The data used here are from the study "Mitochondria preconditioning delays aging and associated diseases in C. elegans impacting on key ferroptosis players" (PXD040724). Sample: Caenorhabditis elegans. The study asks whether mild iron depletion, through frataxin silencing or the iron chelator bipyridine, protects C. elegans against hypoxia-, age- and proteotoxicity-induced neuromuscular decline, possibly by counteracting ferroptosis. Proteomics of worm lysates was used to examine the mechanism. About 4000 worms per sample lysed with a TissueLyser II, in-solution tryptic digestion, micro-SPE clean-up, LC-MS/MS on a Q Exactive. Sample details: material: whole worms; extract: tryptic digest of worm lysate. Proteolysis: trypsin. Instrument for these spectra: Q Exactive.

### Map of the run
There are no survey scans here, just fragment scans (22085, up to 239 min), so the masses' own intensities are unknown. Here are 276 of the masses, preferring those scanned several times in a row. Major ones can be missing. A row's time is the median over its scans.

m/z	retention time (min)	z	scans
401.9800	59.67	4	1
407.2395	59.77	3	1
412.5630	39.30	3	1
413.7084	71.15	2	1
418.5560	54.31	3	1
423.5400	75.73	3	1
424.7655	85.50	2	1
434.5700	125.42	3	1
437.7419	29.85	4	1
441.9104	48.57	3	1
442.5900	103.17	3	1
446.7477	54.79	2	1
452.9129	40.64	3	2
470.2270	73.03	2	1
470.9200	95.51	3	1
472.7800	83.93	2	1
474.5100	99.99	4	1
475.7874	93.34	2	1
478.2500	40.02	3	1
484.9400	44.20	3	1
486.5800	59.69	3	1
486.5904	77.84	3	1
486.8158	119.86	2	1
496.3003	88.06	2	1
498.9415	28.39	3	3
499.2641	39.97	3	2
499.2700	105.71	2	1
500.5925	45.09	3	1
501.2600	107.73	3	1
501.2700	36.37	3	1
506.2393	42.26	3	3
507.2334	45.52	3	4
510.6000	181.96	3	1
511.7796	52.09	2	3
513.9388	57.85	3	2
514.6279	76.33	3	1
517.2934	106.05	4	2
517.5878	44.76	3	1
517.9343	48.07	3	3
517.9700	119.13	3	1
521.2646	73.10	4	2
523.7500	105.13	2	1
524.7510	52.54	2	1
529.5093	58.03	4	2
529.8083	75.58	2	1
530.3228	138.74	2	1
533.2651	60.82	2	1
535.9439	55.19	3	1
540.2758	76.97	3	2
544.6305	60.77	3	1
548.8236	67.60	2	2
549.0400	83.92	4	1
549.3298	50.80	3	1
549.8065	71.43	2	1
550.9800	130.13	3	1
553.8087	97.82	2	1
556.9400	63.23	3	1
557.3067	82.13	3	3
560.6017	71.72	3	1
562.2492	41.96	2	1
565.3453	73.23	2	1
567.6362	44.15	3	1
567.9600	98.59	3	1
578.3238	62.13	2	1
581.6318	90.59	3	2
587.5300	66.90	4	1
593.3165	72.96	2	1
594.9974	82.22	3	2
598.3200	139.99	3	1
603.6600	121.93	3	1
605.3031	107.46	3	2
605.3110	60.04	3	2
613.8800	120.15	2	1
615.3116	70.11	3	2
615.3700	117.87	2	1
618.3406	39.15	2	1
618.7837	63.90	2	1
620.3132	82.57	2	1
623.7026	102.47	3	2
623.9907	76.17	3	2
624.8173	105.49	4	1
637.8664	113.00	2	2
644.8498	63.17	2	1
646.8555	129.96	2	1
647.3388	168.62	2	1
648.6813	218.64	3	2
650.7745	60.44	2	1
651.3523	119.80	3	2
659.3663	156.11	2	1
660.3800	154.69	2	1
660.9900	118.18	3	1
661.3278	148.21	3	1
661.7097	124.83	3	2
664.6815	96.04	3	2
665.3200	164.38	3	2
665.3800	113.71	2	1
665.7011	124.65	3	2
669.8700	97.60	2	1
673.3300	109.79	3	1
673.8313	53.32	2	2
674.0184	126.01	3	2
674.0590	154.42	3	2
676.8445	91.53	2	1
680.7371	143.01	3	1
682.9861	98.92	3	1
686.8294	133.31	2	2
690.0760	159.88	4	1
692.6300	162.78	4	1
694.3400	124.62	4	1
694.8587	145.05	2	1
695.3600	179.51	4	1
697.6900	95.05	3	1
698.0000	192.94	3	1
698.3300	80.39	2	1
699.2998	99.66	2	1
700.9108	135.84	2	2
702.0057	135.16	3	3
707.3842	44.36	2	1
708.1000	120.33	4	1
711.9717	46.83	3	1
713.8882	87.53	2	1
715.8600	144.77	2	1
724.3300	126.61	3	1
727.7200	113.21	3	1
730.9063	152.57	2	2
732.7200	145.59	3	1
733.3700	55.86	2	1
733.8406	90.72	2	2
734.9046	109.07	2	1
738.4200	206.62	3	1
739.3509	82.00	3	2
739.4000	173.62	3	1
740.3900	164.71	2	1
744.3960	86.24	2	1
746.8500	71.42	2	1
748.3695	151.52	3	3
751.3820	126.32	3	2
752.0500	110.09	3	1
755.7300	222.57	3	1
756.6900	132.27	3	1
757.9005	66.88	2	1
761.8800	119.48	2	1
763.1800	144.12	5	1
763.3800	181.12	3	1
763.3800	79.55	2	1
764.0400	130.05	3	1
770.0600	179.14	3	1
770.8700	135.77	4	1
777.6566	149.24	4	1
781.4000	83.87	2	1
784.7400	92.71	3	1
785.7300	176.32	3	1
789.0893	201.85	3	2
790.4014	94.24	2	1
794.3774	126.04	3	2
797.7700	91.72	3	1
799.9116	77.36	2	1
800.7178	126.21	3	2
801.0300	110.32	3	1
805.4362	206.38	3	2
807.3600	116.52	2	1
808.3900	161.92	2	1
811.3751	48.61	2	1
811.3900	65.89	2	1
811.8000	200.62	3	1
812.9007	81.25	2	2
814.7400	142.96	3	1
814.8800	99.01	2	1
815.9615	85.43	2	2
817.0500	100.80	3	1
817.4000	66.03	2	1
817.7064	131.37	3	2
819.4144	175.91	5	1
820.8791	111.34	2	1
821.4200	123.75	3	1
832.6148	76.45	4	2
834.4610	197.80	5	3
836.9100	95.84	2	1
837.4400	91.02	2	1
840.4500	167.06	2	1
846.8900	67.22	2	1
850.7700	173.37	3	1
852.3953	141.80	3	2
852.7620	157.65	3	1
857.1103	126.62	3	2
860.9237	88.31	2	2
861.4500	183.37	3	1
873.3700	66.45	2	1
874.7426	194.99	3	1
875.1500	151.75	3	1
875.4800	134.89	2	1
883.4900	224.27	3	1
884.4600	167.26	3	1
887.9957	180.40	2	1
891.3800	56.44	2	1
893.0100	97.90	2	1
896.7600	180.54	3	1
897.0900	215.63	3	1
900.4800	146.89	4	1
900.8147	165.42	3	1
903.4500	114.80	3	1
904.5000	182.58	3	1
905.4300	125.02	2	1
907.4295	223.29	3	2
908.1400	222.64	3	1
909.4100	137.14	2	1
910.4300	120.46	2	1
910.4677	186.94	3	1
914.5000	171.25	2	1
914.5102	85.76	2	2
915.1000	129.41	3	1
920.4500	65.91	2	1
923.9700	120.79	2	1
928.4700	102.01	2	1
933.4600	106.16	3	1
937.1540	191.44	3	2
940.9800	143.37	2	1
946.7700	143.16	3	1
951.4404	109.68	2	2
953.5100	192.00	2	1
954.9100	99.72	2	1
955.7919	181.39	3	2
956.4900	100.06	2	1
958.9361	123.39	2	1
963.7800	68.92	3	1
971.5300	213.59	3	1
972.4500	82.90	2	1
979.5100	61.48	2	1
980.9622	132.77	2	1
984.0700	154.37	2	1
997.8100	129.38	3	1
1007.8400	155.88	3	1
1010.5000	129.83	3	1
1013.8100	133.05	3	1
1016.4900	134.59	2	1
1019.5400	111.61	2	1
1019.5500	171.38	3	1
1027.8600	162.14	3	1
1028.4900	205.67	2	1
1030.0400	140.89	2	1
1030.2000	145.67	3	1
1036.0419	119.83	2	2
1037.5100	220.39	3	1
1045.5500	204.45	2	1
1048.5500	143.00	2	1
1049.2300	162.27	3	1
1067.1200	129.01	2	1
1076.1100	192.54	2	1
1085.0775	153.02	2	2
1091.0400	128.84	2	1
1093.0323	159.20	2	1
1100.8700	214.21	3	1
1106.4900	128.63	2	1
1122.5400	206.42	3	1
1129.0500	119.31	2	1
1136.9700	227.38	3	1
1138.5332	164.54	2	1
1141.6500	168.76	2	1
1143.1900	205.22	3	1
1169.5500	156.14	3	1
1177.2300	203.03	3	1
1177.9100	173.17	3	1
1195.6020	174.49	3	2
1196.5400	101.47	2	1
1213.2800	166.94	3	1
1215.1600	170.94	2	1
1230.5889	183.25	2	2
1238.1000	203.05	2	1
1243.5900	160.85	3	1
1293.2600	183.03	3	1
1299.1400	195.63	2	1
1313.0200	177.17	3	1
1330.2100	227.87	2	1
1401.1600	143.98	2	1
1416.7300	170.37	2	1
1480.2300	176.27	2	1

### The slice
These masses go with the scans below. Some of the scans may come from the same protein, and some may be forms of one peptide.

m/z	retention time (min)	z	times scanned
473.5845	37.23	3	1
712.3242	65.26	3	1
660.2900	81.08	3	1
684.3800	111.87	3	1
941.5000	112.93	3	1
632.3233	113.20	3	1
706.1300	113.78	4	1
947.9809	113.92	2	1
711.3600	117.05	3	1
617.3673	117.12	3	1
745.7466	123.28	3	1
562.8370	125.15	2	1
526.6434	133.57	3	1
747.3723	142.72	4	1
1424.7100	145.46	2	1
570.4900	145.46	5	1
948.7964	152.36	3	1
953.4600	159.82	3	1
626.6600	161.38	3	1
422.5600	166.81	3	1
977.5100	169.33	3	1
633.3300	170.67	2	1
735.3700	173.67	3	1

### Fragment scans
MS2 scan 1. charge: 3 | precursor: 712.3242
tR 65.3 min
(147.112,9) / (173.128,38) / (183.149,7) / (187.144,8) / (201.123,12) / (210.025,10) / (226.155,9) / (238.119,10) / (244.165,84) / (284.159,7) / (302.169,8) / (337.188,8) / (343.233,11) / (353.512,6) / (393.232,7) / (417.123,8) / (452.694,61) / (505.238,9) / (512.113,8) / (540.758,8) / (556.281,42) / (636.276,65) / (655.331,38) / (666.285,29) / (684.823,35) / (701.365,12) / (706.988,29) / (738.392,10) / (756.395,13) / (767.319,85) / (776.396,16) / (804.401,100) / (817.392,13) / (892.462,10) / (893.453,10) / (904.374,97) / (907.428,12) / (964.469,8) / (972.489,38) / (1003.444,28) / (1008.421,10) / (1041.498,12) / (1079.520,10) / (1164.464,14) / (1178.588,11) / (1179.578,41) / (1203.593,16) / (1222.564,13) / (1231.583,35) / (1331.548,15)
Likeliest peptide: RANVDTFPAC(+57.02)VHMMSNER
Est. probability: 90%
From: Large ribosomal subunit protein uL16 (rpl-10L, Q09533)
Annotation:
- y7^2, 452.694
- y4, 505.238
- b5, 556.281
- y5, 636.276
- y11^2, 666.285
- b12^2, 684.823
- y6, 767.319
- b7, 804.401
- y7, 904.374
- b9, 972.489
- y8, 1003.444
- a11, 1203.593
- b11, 1231.583
- y11, 1331.548
Probable second peptide in the scan: LPFTAHAPEDVPK, 2+, precursor 711.37. Ions: y1 147.112, y2 244.165, y3 343.233, b7 738.392, b10 1079.520, b11 1178.588

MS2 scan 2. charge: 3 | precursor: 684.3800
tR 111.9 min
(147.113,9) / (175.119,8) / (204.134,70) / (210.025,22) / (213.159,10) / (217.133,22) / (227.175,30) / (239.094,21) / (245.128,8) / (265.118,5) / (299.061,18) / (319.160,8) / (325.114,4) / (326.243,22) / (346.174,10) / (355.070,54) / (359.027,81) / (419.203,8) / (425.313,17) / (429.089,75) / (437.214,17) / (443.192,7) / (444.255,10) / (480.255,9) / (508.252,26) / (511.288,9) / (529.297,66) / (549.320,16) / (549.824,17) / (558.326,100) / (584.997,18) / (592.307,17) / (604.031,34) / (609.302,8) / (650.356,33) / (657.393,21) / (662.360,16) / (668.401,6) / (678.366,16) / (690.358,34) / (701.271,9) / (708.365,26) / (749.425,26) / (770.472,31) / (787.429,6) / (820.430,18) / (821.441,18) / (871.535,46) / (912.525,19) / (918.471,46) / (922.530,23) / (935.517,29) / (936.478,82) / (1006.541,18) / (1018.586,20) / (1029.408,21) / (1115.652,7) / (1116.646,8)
Likeliest peptide: EGIHATVIDPFTIKPLDGK
Est. probability: 99%
From: transketolase (tkt-1, O17759)
Annotation:
- y1, 147.113
- y2, 204.134
- int. VI, 213.159
- int. PF-28, 217.133
- int. PF, 245.128
- y3, 319.160
- int. PFT, 346.174
- b4-18, 419.203
- b4, 437.214
- a5, 480.255
- b5, 508.252
- y5-18, 511.288
- y5, 529.297
- y10-18^2, 549.320
- y10-18^2 M+1, 549.824
- y10^2, 558.326
- b6, 609.302
- y6, 657.393
- parent-18^3, 678.366
- b7-18, 690.358
- b7, 708.365
- y7, 770.472
- b8, 821.441
- y8, 871.535
- b9-18, 918.471
- b9, 936.478
- y9, 1018.586
- y10, 1115.652
- y10 M+1, 1116.646

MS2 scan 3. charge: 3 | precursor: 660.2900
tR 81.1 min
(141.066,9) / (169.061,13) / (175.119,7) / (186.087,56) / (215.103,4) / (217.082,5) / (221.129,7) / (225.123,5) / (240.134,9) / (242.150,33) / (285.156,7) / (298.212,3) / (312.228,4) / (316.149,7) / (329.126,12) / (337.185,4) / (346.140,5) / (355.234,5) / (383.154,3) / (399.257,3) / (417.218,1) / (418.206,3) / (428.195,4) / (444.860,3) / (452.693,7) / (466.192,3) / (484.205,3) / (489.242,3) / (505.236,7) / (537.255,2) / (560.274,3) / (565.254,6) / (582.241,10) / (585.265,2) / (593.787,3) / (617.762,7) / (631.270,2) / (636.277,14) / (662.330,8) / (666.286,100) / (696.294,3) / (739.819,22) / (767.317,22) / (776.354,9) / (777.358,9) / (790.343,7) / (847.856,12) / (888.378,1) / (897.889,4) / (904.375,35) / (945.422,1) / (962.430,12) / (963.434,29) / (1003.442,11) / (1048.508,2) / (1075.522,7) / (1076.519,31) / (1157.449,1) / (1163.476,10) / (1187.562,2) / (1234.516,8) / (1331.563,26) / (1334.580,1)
Compared with scan 1, the neutral mass is about 156.10 Da lighter. Shared peaks include scan 1's y4, y5, y6, y7, y7^2, y8, y11 and y11^2.
Likeliest peptide: ANVDTFPAC(+57.02)VHMMSNER
Est. probability: 99%
From: Large ribosomal subunit protein uL16 (rpl-10L, Q09533)
Annotation:
- b2-17, 169.061
- y1, 175.119
- b2, 186.087
- int. VD, 215.103
- int. DT, 217.082
- b3, 285.156
- int. VDT, 316.149
- int. PAC(+57.02), 329.126
- b4-17, 383.154
- y3, 418.206
- int. PAC(+57.02)V, 428.195
- y7^2, 452.693
- b5-17, 484.205
- y4, 505.236
- int. PAC(+57.02)VH, 565.254
- y9^2, 582.241
- y10^2, 617.762
- b6-17, 631.270
- y5, 636.277
- y11^2, 666.286
- int. PAC(+57.02)VHM, 696.294
- y12^2, 739.819
- y6, 767.317
- y13^2, 790.343
- y14^2, 847.856
- y15-18^2, 888.378
- y7, 904.375
- y8, 1003.442
- y9, 1163.476
- y10, 1234.516
- y11, 1331.563
Probable second peptide in the scan: LQIWDTAGQER, 2+, precursor 658.83. Ions: b2 242.150, b3 355.234, y4 489.242, y5 560.274, y7 776.354, y8 962.430, y9 1075.522

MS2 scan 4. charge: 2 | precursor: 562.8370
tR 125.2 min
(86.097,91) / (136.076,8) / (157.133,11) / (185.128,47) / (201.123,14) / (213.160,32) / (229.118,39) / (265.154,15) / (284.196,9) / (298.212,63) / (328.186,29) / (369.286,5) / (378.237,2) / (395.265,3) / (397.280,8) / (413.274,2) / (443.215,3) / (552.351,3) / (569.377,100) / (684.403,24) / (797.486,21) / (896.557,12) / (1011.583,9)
Likeliest peptide: IDVLDPALLR
Est. probability: 99%
From: 26S protease regulatory subunit 6A (rpt-5, O76371)
Annotation:
- imm L/I, 86.097
- int. AL-28, 157.133
- int. AL, 185.128
- a2, 201.123
- int. VL, 213.160
- b2, 229.118
- int. ALL, 298.212
- b3, 328.186
- int. PALL, 395.265
- int. DVLD, 443.215
- y5-17, 552.351
- y5, 569.377
- y6, 684.403
- y7, 797.486
- y8, 896.557
- y9, 1011.583

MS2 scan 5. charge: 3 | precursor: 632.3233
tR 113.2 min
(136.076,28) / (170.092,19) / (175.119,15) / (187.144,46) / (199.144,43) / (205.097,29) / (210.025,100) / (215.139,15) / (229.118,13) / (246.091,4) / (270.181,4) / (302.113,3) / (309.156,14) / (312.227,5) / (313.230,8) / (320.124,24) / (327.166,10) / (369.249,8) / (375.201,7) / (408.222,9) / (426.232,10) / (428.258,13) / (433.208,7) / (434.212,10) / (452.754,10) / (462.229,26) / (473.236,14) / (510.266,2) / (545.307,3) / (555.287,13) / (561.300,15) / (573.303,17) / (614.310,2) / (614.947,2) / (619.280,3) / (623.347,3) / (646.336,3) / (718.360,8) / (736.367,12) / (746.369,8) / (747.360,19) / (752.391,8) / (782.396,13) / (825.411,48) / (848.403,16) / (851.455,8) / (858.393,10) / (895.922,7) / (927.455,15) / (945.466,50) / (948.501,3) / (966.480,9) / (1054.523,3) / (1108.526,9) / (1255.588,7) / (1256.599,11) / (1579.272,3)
Likeliest peptide: TIPGATVFYPTDAVSAER
Est. probability: 99%
From: transketolase (tkt-1, O17759)
Annotation:
- imm Y, 136.076
- y1, 175.119
- a2, 187.144
- b2, 215.139
- int. PGAT, 327.166
- y3, 375.201
- int. PGATV, 426.232
- y4, 462.229
- y9^2, 473.236
- y5, 561.300
- int. PGATVF, 573.303
- y7, 747.360
- y8, 848.403
- y9-18, 927.455
- y9, 945.466
- y10, 1108.526
- y11, 1255.588

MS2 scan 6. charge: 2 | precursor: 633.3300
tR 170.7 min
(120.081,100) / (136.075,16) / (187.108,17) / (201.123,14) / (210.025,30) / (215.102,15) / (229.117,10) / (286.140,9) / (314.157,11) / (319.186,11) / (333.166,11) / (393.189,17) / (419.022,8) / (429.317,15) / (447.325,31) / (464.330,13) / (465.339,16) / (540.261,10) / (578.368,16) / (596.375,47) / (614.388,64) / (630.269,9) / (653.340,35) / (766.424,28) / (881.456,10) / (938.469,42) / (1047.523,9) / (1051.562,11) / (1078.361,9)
Likeliest peptide: VDIGDILFSMR
Est. probability: 99%
From: Large ribosomal subunit protein uL16 (rpl-10L, Q09533)
Annotation:
- imm F, 120.081
- a2, 187.108
- int. DI-28, 201.123
- b2, 215.102
- int. DI, 229.117
- int. DIG, 286.140
- y3, 393.189
- y4, 540.261
- y5, 653.340
- y6, 766.424
- y7, 881.456
- y8, 938.469
- y9, 1051.562

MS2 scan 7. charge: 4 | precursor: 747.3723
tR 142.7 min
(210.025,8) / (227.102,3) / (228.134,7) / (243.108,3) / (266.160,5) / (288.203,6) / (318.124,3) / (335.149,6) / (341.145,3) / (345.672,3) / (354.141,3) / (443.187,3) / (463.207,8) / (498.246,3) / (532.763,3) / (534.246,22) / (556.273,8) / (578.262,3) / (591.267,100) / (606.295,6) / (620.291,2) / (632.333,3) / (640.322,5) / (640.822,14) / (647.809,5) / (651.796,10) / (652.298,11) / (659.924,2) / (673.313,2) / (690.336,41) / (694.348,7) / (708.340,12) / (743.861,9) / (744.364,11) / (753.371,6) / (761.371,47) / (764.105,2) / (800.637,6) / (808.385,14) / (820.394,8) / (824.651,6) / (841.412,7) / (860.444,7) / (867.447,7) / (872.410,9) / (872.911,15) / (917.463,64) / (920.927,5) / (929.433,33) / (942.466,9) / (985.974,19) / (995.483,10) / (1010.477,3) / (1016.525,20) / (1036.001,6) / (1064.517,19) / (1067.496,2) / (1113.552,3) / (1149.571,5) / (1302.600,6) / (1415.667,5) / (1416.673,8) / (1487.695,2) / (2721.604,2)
Likeliest peptide: KHPDQFIEC(+57.02)FIAEQNLVGVAVGAQC(+57.02)R
Est. probability: 99%
From: transketolase (tkt-1, O17759)
Annotation:
- int. NL, 228.134
- int. QN, 243.108
- b2, 266.160
- y2-17, 318.124
- y2, 335.149
- int. PDQ, 341.145
- y6^2, 345.672
- int. AEQN, 443.187
- y3, 463.207
- b8^2, 498.246
- y4, 534.246
- b9^2, 578.262
- y5, 591.267
- b5, 606.295
- b10^2, 651.796
- b10^2 M+1, 652.298
- y6-17, 673.313
- y6, 690.336
- b11^2, 708.340
- b12^2, 743.861
- b12^2 M+1, 744.364
- b6, 753.371
- y7, 761.371
- b13^2, 808.385
- y8, 860.444
- b14^2, 872.410
- b14^2 M+1, 872.911
- y9, 917.463
- b15-17^2, 920.927
- b15^2, 929.433
- b16^2, 985.974
- b8, 995.483
- y10, 1016.525
- b19^2, 1113.552
- b10, 1302.600
- b11, 1415.667
- b11 M+1, 1416.673

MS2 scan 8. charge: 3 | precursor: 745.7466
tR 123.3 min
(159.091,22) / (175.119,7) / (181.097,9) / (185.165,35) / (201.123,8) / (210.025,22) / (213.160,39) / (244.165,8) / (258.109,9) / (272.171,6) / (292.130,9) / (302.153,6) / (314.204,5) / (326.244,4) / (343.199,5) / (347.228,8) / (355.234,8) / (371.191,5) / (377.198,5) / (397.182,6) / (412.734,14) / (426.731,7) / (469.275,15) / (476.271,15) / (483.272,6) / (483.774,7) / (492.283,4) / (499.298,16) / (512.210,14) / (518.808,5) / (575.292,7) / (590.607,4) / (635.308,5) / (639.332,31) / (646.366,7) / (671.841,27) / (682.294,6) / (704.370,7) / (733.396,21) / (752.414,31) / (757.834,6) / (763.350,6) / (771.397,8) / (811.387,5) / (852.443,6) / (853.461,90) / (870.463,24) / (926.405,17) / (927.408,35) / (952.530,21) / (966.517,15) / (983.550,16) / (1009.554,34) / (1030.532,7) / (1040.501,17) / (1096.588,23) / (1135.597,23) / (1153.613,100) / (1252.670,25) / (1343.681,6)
Likeliest peptide: QSAQDKIVLVGSGVTLYESLK
Est. probability: 99%
From: transketolase (tkt-1, O17759)
Annotation:
- int. IV-28, 185.165
- int. VT, 201.123
- int. IV, 213.160
- int. VTL, 314.204
- int. IVL, 326.244
- y3, 347.228
- b7-18^2, 377.198
- b4-18, 397.182
- b8-18^2, 426.731
- y4, 476.271
- b9-18^2, 483.272
- b9-18^2 M+1, 483.774
- b9^2, 492.283
- b5-18, 512.210
- y5, 639.332
- b15-18^2, 733.396
- y6, 752.414
- b7, 771.397
- b8-18, 852.443
- y7, 853.461
- b8, 870.463
- y8, 952.530
- b9-17, 966.517
- b9, 983.550
- y9, 1009.554
- y10, 1096.588
- y11-18, 1135.597
- y11, 1153.613
- y12, 1252.670

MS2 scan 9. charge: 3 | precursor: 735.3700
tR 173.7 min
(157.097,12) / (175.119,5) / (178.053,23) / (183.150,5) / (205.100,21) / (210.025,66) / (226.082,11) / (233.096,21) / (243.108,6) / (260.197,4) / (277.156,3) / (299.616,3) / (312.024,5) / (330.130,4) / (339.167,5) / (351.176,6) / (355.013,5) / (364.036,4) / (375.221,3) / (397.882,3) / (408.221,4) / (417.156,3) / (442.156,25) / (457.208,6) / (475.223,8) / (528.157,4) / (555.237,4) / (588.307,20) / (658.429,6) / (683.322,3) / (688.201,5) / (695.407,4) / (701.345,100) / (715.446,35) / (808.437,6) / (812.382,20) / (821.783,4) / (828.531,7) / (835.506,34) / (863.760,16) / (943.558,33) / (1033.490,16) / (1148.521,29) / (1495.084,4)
Likeliest peptide: TMLELLNQLDGFQPNDDIK
Est. probability: 90%
From: 26S protease regulatory subunit 6A (rpt-5, O76371)
Annotation:
- a2, 205.100
- b2, 233.096
- int. NQ, 243.108
- y2, 260.197
- y6^2, 351.176
- y3, 375.221
- int. PNDD, 442.156
- b4-18, 457.208
- b4, 475.223
- int. PNDDI, 555.237
- b5, 588.307
- y6, 701.345
- y7-17, 812.382
- y9, 1033.490
- y10, 1148.521

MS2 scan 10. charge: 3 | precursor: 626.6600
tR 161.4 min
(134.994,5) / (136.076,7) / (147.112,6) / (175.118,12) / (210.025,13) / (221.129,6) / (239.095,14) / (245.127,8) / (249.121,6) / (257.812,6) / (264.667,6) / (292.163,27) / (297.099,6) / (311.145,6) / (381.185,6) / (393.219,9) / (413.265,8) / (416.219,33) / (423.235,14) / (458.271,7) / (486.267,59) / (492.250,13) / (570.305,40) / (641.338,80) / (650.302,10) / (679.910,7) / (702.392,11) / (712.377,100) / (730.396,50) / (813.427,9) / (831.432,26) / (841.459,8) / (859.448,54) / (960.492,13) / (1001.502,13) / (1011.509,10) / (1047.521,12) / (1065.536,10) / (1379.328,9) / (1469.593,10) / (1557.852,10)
Likeliest peptide: DRTIPFTSTFAAFFTR
Est. probability: 99%
From: transketolase (tkt-1, O17759)
Annotation:
- y1, 175.118
- int. FT-28, 221.129
- int. PF, 245.127
- int. FT, 249.121
- b5^2, 292.163
- b7^2, 416.219
- y3, 423.235
- a4, 458.271
- b4, 486.267
- y4, 570.305
- y5, 641.338
- a6, 702.392
- y6, 712.377
- b6, 730.396
- b7-18, 813.427
- b7, 831.432
- y7, 859.448
- y8, 960.492
- b9-18, 1001.502
- y9, 1047.521

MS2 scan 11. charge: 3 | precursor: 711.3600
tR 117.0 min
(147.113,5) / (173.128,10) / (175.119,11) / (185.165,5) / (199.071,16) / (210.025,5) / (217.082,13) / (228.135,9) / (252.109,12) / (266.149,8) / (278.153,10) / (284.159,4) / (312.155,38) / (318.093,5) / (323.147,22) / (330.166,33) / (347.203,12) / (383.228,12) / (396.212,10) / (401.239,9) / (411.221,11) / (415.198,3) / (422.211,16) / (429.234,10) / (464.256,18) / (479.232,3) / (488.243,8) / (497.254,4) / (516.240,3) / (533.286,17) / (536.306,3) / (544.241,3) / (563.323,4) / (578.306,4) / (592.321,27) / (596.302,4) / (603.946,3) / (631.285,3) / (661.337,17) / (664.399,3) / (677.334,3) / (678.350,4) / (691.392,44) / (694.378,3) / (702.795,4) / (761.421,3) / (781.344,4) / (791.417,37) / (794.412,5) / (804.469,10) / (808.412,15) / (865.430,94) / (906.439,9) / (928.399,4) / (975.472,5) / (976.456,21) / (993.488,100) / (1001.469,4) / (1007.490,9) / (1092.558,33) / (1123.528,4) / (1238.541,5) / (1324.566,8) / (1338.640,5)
Likeliest peptide: none found
A peptide near this m/z would explain some peaks: ESLVQGFQWATR, 2+, precursor 711.36. Ions: y1 175.119, b2 217.082, b3 330.166, y3 347.203, b4 429.234, y4 533.286, y5 661.337, y6 808.412, y7 865.430, y8 993.488, y9 1092.558

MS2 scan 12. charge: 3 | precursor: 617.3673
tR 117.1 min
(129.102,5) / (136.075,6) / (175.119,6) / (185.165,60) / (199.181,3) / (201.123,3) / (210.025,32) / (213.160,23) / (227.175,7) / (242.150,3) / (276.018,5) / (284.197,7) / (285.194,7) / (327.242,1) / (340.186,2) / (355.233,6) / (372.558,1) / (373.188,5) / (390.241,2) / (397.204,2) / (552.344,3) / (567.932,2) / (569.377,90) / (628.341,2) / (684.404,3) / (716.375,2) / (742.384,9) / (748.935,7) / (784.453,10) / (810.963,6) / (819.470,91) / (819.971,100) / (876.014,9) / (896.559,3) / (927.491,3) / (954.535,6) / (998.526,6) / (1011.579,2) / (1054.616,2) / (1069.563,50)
Against scan 4, this peptide measures about 725.42 Da heavier. The peaks in common include scan 4's y5, y6, y8 and y9. Moved by the same mass: that scan's b2 to 954.535 (b9 here).
Likeliest peptide: VIAATNRIDVLDPALLR
Est. probability: 99%
From: 26S protease regulatory subunit 6A (rpt-5, O76371)
Annotation:
- y1, 175.119
- a2, 185.165
- int. LL-28, 199.181
- b2, 213.160
- int. LL, 227.175
- b3, 284.197
- y5^2, 285.194
- b4, 355.233
- y7-18^2, 390.241
- y5-17, 552.344
- y5, 569.377
- y6, 684.404
- y15-17^2, 810.963
- y15^2, 819.470
- y15^2 M+1, 819.971
- y16^2, 876.014
- y8, 896.559
- b9, 954.535
- y9, 1011.579

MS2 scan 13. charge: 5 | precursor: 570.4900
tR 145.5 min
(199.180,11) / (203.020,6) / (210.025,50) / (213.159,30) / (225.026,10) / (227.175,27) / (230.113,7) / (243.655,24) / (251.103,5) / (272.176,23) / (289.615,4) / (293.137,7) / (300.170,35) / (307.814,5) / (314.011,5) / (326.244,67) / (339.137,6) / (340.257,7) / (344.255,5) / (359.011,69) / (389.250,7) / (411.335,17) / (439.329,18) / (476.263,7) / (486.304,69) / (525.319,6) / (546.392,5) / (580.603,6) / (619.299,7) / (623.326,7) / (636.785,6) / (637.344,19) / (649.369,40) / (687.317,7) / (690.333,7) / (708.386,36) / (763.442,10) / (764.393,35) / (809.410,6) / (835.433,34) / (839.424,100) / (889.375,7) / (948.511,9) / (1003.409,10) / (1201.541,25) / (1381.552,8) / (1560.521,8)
Likeliest peptide: VVTTEDHYAAGGIGEAVSAALADYPTIR via the M+1 peak
Est. probability: 90%
From: transketolase (tkt-1, O17759)
Annotation:
- int. SAA, 230.113
- y4^2, 243.655
- y3, 389.250
- y4, 486.304
- y5, 649.369
- y6, 764.393
- y7, 835.433
- y8, 948.511
- b12, 1201.541

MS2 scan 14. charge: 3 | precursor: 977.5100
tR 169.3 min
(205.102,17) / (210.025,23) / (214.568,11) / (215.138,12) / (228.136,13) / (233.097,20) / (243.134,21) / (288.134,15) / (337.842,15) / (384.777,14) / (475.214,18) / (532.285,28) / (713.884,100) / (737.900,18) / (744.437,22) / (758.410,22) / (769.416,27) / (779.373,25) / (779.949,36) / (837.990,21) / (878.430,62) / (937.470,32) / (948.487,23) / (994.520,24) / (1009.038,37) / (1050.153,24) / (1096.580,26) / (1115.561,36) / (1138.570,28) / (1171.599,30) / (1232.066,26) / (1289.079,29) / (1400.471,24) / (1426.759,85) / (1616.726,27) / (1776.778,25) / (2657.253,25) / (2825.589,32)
Likeliest peptide: TMLELLN(+0.98)QLDGFQPNDDIKVIAATNR
Est. probability: 40%
Other possibilities: TMLELLNQLDGFQPNDDIKVIAATNR via the M+1 peak (prob. 35%); TMLELLNQ(+0.98)LDGFQPNDDIKVIAATNR (prob. 10%); TMLELLNQLDGFQ(+0.98)PNDDIKVIAATNR (prob. 5%)
Deamidation and a 13C precursor both add about 1 Da.
From: 26S protease regulatory subunit 6A (rpt-5, O76371)
Annotation, taking the likeliest candidate:
- a2, 205.102
- b2, 233.097
- b4, 475.214
- y5, 532.285
- y13^2, 713.884
- y7, 744.437
- y14-17^2, 769.416
- y17^2, 937.470
- y20^2, 1115.561
- y13, 1426.759

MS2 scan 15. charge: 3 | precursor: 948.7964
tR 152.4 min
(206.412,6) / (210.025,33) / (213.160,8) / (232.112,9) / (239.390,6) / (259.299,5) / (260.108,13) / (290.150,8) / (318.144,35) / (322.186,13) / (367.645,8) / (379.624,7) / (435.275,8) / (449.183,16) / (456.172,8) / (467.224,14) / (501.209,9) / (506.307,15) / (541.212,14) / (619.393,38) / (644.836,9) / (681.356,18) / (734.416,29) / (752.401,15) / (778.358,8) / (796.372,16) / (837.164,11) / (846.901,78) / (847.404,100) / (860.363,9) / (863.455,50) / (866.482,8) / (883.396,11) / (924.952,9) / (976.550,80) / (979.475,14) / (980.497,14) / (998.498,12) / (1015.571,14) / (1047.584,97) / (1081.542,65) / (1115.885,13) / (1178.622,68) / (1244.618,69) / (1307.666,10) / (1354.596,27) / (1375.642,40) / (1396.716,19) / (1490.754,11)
Likeliest peptide: C(+57.02)VGSHVGVSIGEDGPSQMALEDLAIFR
Est. probability: 99%
From: transketolase (tkt-1, O17759)
Annotation:
- a2, 232.112
- b2, 260.108
- y2, 322.186
- y3, 435.275
- y4, 506.307
- b5, 541.212
- y5, 619.393
- y11-18^2, 644.836
- y6, 734.416
- b8-18, 778.358
- b8, 796.372
- y7, 863.455
- b9, 883.396
- y17^2, 924.952
- y8, 976.550
- y9, 1047.584
- y10, 1178.622
- b14, 1354.596
- y13, 1490.754

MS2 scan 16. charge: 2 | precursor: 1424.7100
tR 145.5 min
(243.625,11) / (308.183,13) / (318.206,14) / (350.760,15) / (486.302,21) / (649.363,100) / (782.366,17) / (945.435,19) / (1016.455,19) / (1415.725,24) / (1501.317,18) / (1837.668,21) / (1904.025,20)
Likeliest peptide: VVTTEDHYAAGGIGEAVSAALADYPTIR via the M+1 peak
Est. probability: 60%
Other possibilities: other (prob. 40%)
From: transketolase (tkt-1, O17759), if the peptide is right
Annotation:
- y4, 486.302
- y5, 649.363
- b7, 782.366
- b8, 945.435
- b9, 1016.455

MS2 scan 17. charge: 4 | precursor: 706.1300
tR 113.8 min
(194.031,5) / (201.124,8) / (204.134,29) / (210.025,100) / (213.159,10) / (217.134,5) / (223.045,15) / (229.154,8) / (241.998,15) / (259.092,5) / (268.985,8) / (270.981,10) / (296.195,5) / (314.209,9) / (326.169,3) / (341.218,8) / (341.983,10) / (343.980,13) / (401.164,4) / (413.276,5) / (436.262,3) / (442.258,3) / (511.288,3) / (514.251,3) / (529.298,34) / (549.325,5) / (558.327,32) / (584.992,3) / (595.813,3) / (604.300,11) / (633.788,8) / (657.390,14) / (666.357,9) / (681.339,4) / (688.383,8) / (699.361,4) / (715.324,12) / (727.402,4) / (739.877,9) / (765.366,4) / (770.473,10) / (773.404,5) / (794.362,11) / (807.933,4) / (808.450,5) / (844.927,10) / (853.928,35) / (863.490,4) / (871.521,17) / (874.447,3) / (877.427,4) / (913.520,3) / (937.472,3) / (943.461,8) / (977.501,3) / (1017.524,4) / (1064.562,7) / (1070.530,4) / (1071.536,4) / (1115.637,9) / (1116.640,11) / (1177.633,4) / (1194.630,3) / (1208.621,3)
Against scan 2, the neutral mass is about 770.37 Da heavier. Recurring here: scan 2's y2, y5, y6, y7, y8, y10 and y10^2.
Likeliest peptide: AAEELEKEGIHATVIDPFTIKPLDGK
Est. probability: 90%
From: transketolase (tkt-1, O17759)
Annotation:
- y2, 204.134
- int. TVI-18, 296.195
- int. TVI, 314.209
- int. IDP, 326.169
- b4, 401.164
- y8^2, 436.262
- y5-18, 511.288
- b5, 514.251
- y5, 529.298
- y10-18^2, 549.325
- y10^2, 558.327
- b11^2, 604.300
- y6, 657.390
- b13-18^2, 681.339
- b14^2, 739.877
- y7, 770.473
- b16-18^2, 844.927
- b16^2, 853.928
- y8, 871.521
- b19-18^2, 1017.524
- b10, 1070.530
- b10 M+1, 1071.536
- y10, 1115.637
- y10 M+1, 1116.640

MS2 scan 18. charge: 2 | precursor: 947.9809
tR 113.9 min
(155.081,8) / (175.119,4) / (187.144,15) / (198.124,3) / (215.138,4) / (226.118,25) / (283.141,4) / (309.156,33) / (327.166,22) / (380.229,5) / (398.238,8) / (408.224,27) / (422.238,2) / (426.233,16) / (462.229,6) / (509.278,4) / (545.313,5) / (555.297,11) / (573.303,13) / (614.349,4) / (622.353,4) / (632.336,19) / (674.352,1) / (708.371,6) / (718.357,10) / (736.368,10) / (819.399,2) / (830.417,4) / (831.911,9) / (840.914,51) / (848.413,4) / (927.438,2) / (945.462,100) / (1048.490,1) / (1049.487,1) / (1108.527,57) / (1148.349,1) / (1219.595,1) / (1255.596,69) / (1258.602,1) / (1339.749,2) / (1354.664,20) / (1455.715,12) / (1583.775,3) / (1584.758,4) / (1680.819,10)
The same neutral mass as scan 5, in a different charge state. Recurring here: that scan's b2, y1, y4, y8, y9, y10 and y11.
Likeliest peptide: TIPGATVFYPTDAVSAER
Est. probability: 99%
From: transketolase (tkt-1, O17759)
Annotation:
- int. PG, 155.081
- y1, 175.119
- a2, 187.144
- b2, 215.138
- int. PGA, 226.118
- int. PGAT, 327.166
- b5-18, 422.238
- int. PGATV, 426.233
- y4, 462.229
- int. PGATVF, 573.303
- b7-18, 622.353
- y6, 632.336
- y16-18^2, 831.911
- y16^2, 840.914
- y8, 848.413
- y9, 945.462
- y10, 1108.527
- y11, 1255.596
- y12, 1354.664
- y13, 1455.715
- y15, 1583.775
- y16, 1680.819

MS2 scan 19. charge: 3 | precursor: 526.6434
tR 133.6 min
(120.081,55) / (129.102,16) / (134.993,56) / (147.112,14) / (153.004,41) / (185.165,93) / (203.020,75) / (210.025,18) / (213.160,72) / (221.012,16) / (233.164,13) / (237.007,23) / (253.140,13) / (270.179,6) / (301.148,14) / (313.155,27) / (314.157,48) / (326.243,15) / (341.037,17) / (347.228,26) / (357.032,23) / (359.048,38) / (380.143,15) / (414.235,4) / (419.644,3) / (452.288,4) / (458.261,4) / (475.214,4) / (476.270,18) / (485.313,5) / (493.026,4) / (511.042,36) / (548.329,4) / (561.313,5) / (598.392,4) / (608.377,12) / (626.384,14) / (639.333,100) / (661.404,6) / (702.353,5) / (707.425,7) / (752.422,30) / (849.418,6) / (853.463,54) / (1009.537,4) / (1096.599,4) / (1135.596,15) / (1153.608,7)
Against scan 8, the neutral mass is about 657.31 Da lighter. Shared peaks include scan 8's y3, y4, y5, y6, y7 and y11. Moved by the same mass: that scan's b8 to 213.160 (b2 here), b9 to 326.243 (b3 here).
Likeliest peptide: IVLVGSGVTLYESLK
Est. probability: 99%
From: transketolase (tkt-1, O17759)
Annotation:
- y1-18, 129.102
- y1, 147.112
- a2, 185.165
- b2, 213.160
- int. LVG, 270.179
- int. VGSG, 301.148
- b3, 326.243
- y3, 347.228
- int. YES, 380.143
- y4-18, 458.261
- y4, 476.270
- a7, 598.392
- b7-18, 608.377
- b7, 626.384
- y5, 639.333
- y6, 752.422
- y7, 853.463
- y11-18, 1135.596
- y11, 1153.608

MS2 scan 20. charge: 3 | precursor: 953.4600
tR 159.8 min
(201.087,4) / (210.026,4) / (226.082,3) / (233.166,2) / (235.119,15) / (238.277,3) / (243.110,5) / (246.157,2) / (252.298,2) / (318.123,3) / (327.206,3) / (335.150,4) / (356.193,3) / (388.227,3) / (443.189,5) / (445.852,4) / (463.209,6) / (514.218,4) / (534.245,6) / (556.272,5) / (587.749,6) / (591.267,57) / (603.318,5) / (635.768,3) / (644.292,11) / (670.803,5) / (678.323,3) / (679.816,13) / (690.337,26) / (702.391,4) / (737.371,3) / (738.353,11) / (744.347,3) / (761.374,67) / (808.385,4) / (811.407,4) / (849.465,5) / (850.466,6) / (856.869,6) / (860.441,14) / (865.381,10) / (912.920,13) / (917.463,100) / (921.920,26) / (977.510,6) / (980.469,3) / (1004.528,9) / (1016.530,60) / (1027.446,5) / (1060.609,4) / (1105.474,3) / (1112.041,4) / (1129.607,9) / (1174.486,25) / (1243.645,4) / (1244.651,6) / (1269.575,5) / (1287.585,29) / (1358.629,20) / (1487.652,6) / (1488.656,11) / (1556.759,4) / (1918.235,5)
Compared with scan 7, the neutral mass is about 128.10 Da lighter. Recurring here: that scan's y3, y4, y5, y6, y7, y8, y9 and y10. Shifted by that mass, divided by the ion's charge: that scan's b9^2 to 514.218 (b8^2 here), b10 to 1174.486 (b9 here), b10^2 to 587.749 (b9^2 here), b11 to 1287.585 (b10 here), b11^2 to 644.292 (b10^2 here).
Likeliest peptide: HPDQFIEC(+57.02)FIAEQNLVGVAVGAQC(+57.02)R
Est. probability: 99%
From: transketolase (tkt-1, O17759)
Annotation:
- int. AE, 201.087
- b2, 235.119
- int. QN, 243.110
- y2-17, 318.123
- int. NLV, 327.206
- y2, 335.150
- int. QNL, 356.193
- int. AEQN, 443.189
- y3, 463.209
- b8^2, 514.218
- y4, 534.245
- b9^2, 587.749
- y5, 591.267
- b10^2, 644.292
- b11-18^2, 670.803
- b11^2, 679.816
- y6, 690.337
- b6, 738.353
- b12^2, 744.347
- y7, 761.374
- b14-17^2, 856.869
- y8, 860.441
- b14^2, 865.381
- b15-18^2, 912.920
- y9, 917.463
- b15^2, 921.920
- y10, 1016.530
- b8, 1027.446
- y11, 1129.607
- b9, 1174.486
- y12, 1243.645
- y12 M+1, 1244.651
- b10-18, 1269.575
- b10, 1287.585
- b11, 1358.629
- b12, 1487.652

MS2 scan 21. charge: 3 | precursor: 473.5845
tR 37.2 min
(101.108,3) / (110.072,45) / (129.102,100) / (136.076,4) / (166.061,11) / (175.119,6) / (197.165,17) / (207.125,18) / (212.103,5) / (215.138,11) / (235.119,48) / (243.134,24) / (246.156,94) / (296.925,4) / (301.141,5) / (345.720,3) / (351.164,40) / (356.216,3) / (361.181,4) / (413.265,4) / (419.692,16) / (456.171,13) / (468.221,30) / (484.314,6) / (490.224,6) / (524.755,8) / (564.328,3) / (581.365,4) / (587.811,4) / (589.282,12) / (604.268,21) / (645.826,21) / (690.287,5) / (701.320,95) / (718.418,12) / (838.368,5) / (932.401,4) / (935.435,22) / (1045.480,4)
Likeliest peptide: KIELPHPNEDAR
Est. probability: 99%
From: 26S protease regulatory subunit 6A (rpt-5, O76371)
Annotation:
- a1, 101.108
- imm H, 110.072
- y1, 175.119
- int. PH-28, 207.125
- int. PN, 212.103
- int. IE-28, 215.138
- int. PH, 235.119
- int. IE, 243.134
- y2, 246.156
- y6^2, 351.164
- int. IEL, 356.216
- y3, 361.181
- y7^2, 419.692
- int. PNED, 456.171
- y8^2, 468.221
- b4, 484.314
- y4, 490.224
- y9^2, 524.755
- b5-17, 564.328
- b5, 581.365
- y10^2, 589.282
- y5, 604.268
- y11^2, 645.826
- int. PHPNED, 690.287
- y6, 701.320
- b6, 718.418
- y7, 838.368
- y8, 935.435

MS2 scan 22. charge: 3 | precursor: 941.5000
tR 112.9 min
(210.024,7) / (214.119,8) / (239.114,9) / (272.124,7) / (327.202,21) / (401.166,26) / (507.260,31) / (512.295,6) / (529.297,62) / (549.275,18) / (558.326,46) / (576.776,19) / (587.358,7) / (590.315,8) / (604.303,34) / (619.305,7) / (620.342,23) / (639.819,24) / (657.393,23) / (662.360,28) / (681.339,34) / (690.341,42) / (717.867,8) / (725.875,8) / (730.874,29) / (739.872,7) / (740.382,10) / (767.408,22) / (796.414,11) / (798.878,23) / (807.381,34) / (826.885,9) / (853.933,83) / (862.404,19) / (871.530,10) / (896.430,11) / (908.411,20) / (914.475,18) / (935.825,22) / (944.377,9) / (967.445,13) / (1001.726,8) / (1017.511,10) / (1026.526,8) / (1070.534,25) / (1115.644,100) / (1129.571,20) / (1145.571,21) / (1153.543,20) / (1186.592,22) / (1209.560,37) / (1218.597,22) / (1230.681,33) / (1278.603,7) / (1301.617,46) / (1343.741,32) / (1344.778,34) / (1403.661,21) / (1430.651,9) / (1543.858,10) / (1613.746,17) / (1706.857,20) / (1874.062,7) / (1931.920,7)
Likeliest peptide: AAEELEKEGIHATVIDPFTIKPLDGK via the M+1 peak
Est. probability: 99%
From: transketolase (tkt-1, O17759)
Annotation:
- b3, 272.124
- b4, 401.166
- y5, 529.297
- y10^2, 558.326
- int. PFTIK, 587.358
- b11^2, 604.303
- b12^2, 639.819
- y6, 657.393
- b13-18^2, 681.339
- b13^2, 690.341
- b14-18^2, 730.874
- b14^2, 739.872
- b15^2, 796.414
- b16^2, 853.933
- y8, 871.530
- b19-18^2, 1017.511
- b19^2, 1026.526
- b10, 1070.534
- y10, 1115.644
- y11, 1230.681
- y12, 1343.741
- y14, 1543.858
- b16, 1706.857

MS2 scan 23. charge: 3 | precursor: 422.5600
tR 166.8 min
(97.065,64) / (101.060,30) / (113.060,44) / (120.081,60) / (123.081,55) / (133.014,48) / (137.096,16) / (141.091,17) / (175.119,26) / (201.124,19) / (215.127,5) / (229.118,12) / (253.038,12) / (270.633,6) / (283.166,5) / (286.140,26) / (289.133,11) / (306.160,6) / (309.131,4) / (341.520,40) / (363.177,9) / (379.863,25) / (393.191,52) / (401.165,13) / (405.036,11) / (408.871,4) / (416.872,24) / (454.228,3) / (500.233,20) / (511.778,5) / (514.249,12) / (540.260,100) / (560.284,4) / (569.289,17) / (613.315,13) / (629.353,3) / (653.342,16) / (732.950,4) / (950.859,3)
Same neutral mass as scan 6, in a different charge state, but 4 min earlier. Shared peaks include scan 6's y3, y4 and y5.
Likeliest peptide: VDIGDILFSMR
Est. probability: 90%
From: Large ribosomal subunit protein uL16 (rpl-10L, Q09533)
Annotation:
- imm F, 120.081
- y1, 175.119
- y4^2, 270.633
- int. DIG, 286.140
- y2-17, 289.133
- y2, 306.160
- y3, 393.191
- int. DIGD, 401.165
- b5, 500.233
- y4, 540.260
- b6, 613.315
- y5, 653.342

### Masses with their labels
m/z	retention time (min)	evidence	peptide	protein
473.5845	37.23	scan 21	KIELPHPNEDAR	rpt-5
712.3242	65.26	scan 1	RANVDTFPAC(+57.02)VHMMSNER	rpl-10L
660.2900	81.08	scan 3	ANVDTFPAC(+57.02)VHMMSNER	rpl-10L
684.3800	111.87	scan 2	EGIHATVIDPFTIKPLDGK	tkt-1
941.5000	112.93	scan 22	AAEELEKEGIHATVIDPFTIKPLDGK via the M+1 peak	tkt-1
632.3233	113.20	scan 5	TIPGATVFYPTDAVSAER	tkt-1
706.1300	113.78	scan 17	AAEELEKEGIHATVIDPFTIKPLDGK	tkt-1
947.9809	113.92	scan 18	TIPGATVFYPTDAVSAER	tkt-1
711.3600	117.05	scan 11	not assigned	-
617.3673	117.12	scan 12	VIAATNRIDVLDPALLR	rpt-5
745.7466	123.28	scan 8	QSAQDKIVLVGSGVTLYESLK	tkt-1
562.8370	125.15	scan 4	IDVLDPALLR	rpt-5
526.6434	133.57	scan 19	IVLVGSGVTLYESLK	tkt-1
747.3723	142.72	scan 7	KHPDQFIEC(+57.02)FIAEQNLVGVAVGAQC(+57.02)R	tkt-1
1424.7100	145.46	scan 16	VVTTEDHYAAGGIGEAVSAALADYPTIR via the M+1 peak (uncertain)	tkt-1, if the peptide is right
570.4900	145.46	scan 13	VVTTEDHYAAGGIGEAVSAALADYPTIR via the M+1 peak	tkt-1
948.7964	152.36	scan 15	C(+57.02)VGSHVGVSIGEDGPSQMALEDLAIFR	tkt-1
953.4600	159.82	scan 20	HPDQFIEC(+57.02)FIAEQNLVGVAVGAQC(+57.02)R	tkt-1
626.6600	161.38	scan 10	DRTIPFTSTFAAFFTR	tkt-1
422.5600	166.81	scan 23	VDIGDILFSMR	rpl-10L
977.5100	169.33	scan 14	TMLELLN(+0.98)QLDGFQPNDDIKVIAATNR (uncertain)	rpt-5
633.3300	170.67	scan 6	VDIGDILFSMR	rpl-10L
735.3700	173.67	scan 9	TMLELLNQLDGFQPNDDIK	rpt-5

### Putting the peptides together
- Scans 1, 3, 6 and 23: 3 peptides of Large ribosomal subunit protein uL16 (rpl-10L, Q09533). These scans cover residues 40-57 and 129-139 of its 214 residues.
- Scans 2, 5, 7, 8, 10, 13, 15, 17, 18, 19, 20 and 22: 10 peptides of transketolase (tkt-1, O17759). These scans cover residues 352-393, 410-454, 495-541 and 554-581 of its 618 residues. Scan 16 may belong here too.
- Scans 4, 9, 12, 14 and 21: 5 peptides of 26S protease regulatory subunit 6A (rpt-5, O76371). These scans cover residues 300-335 and 342-353 of its 430 residues.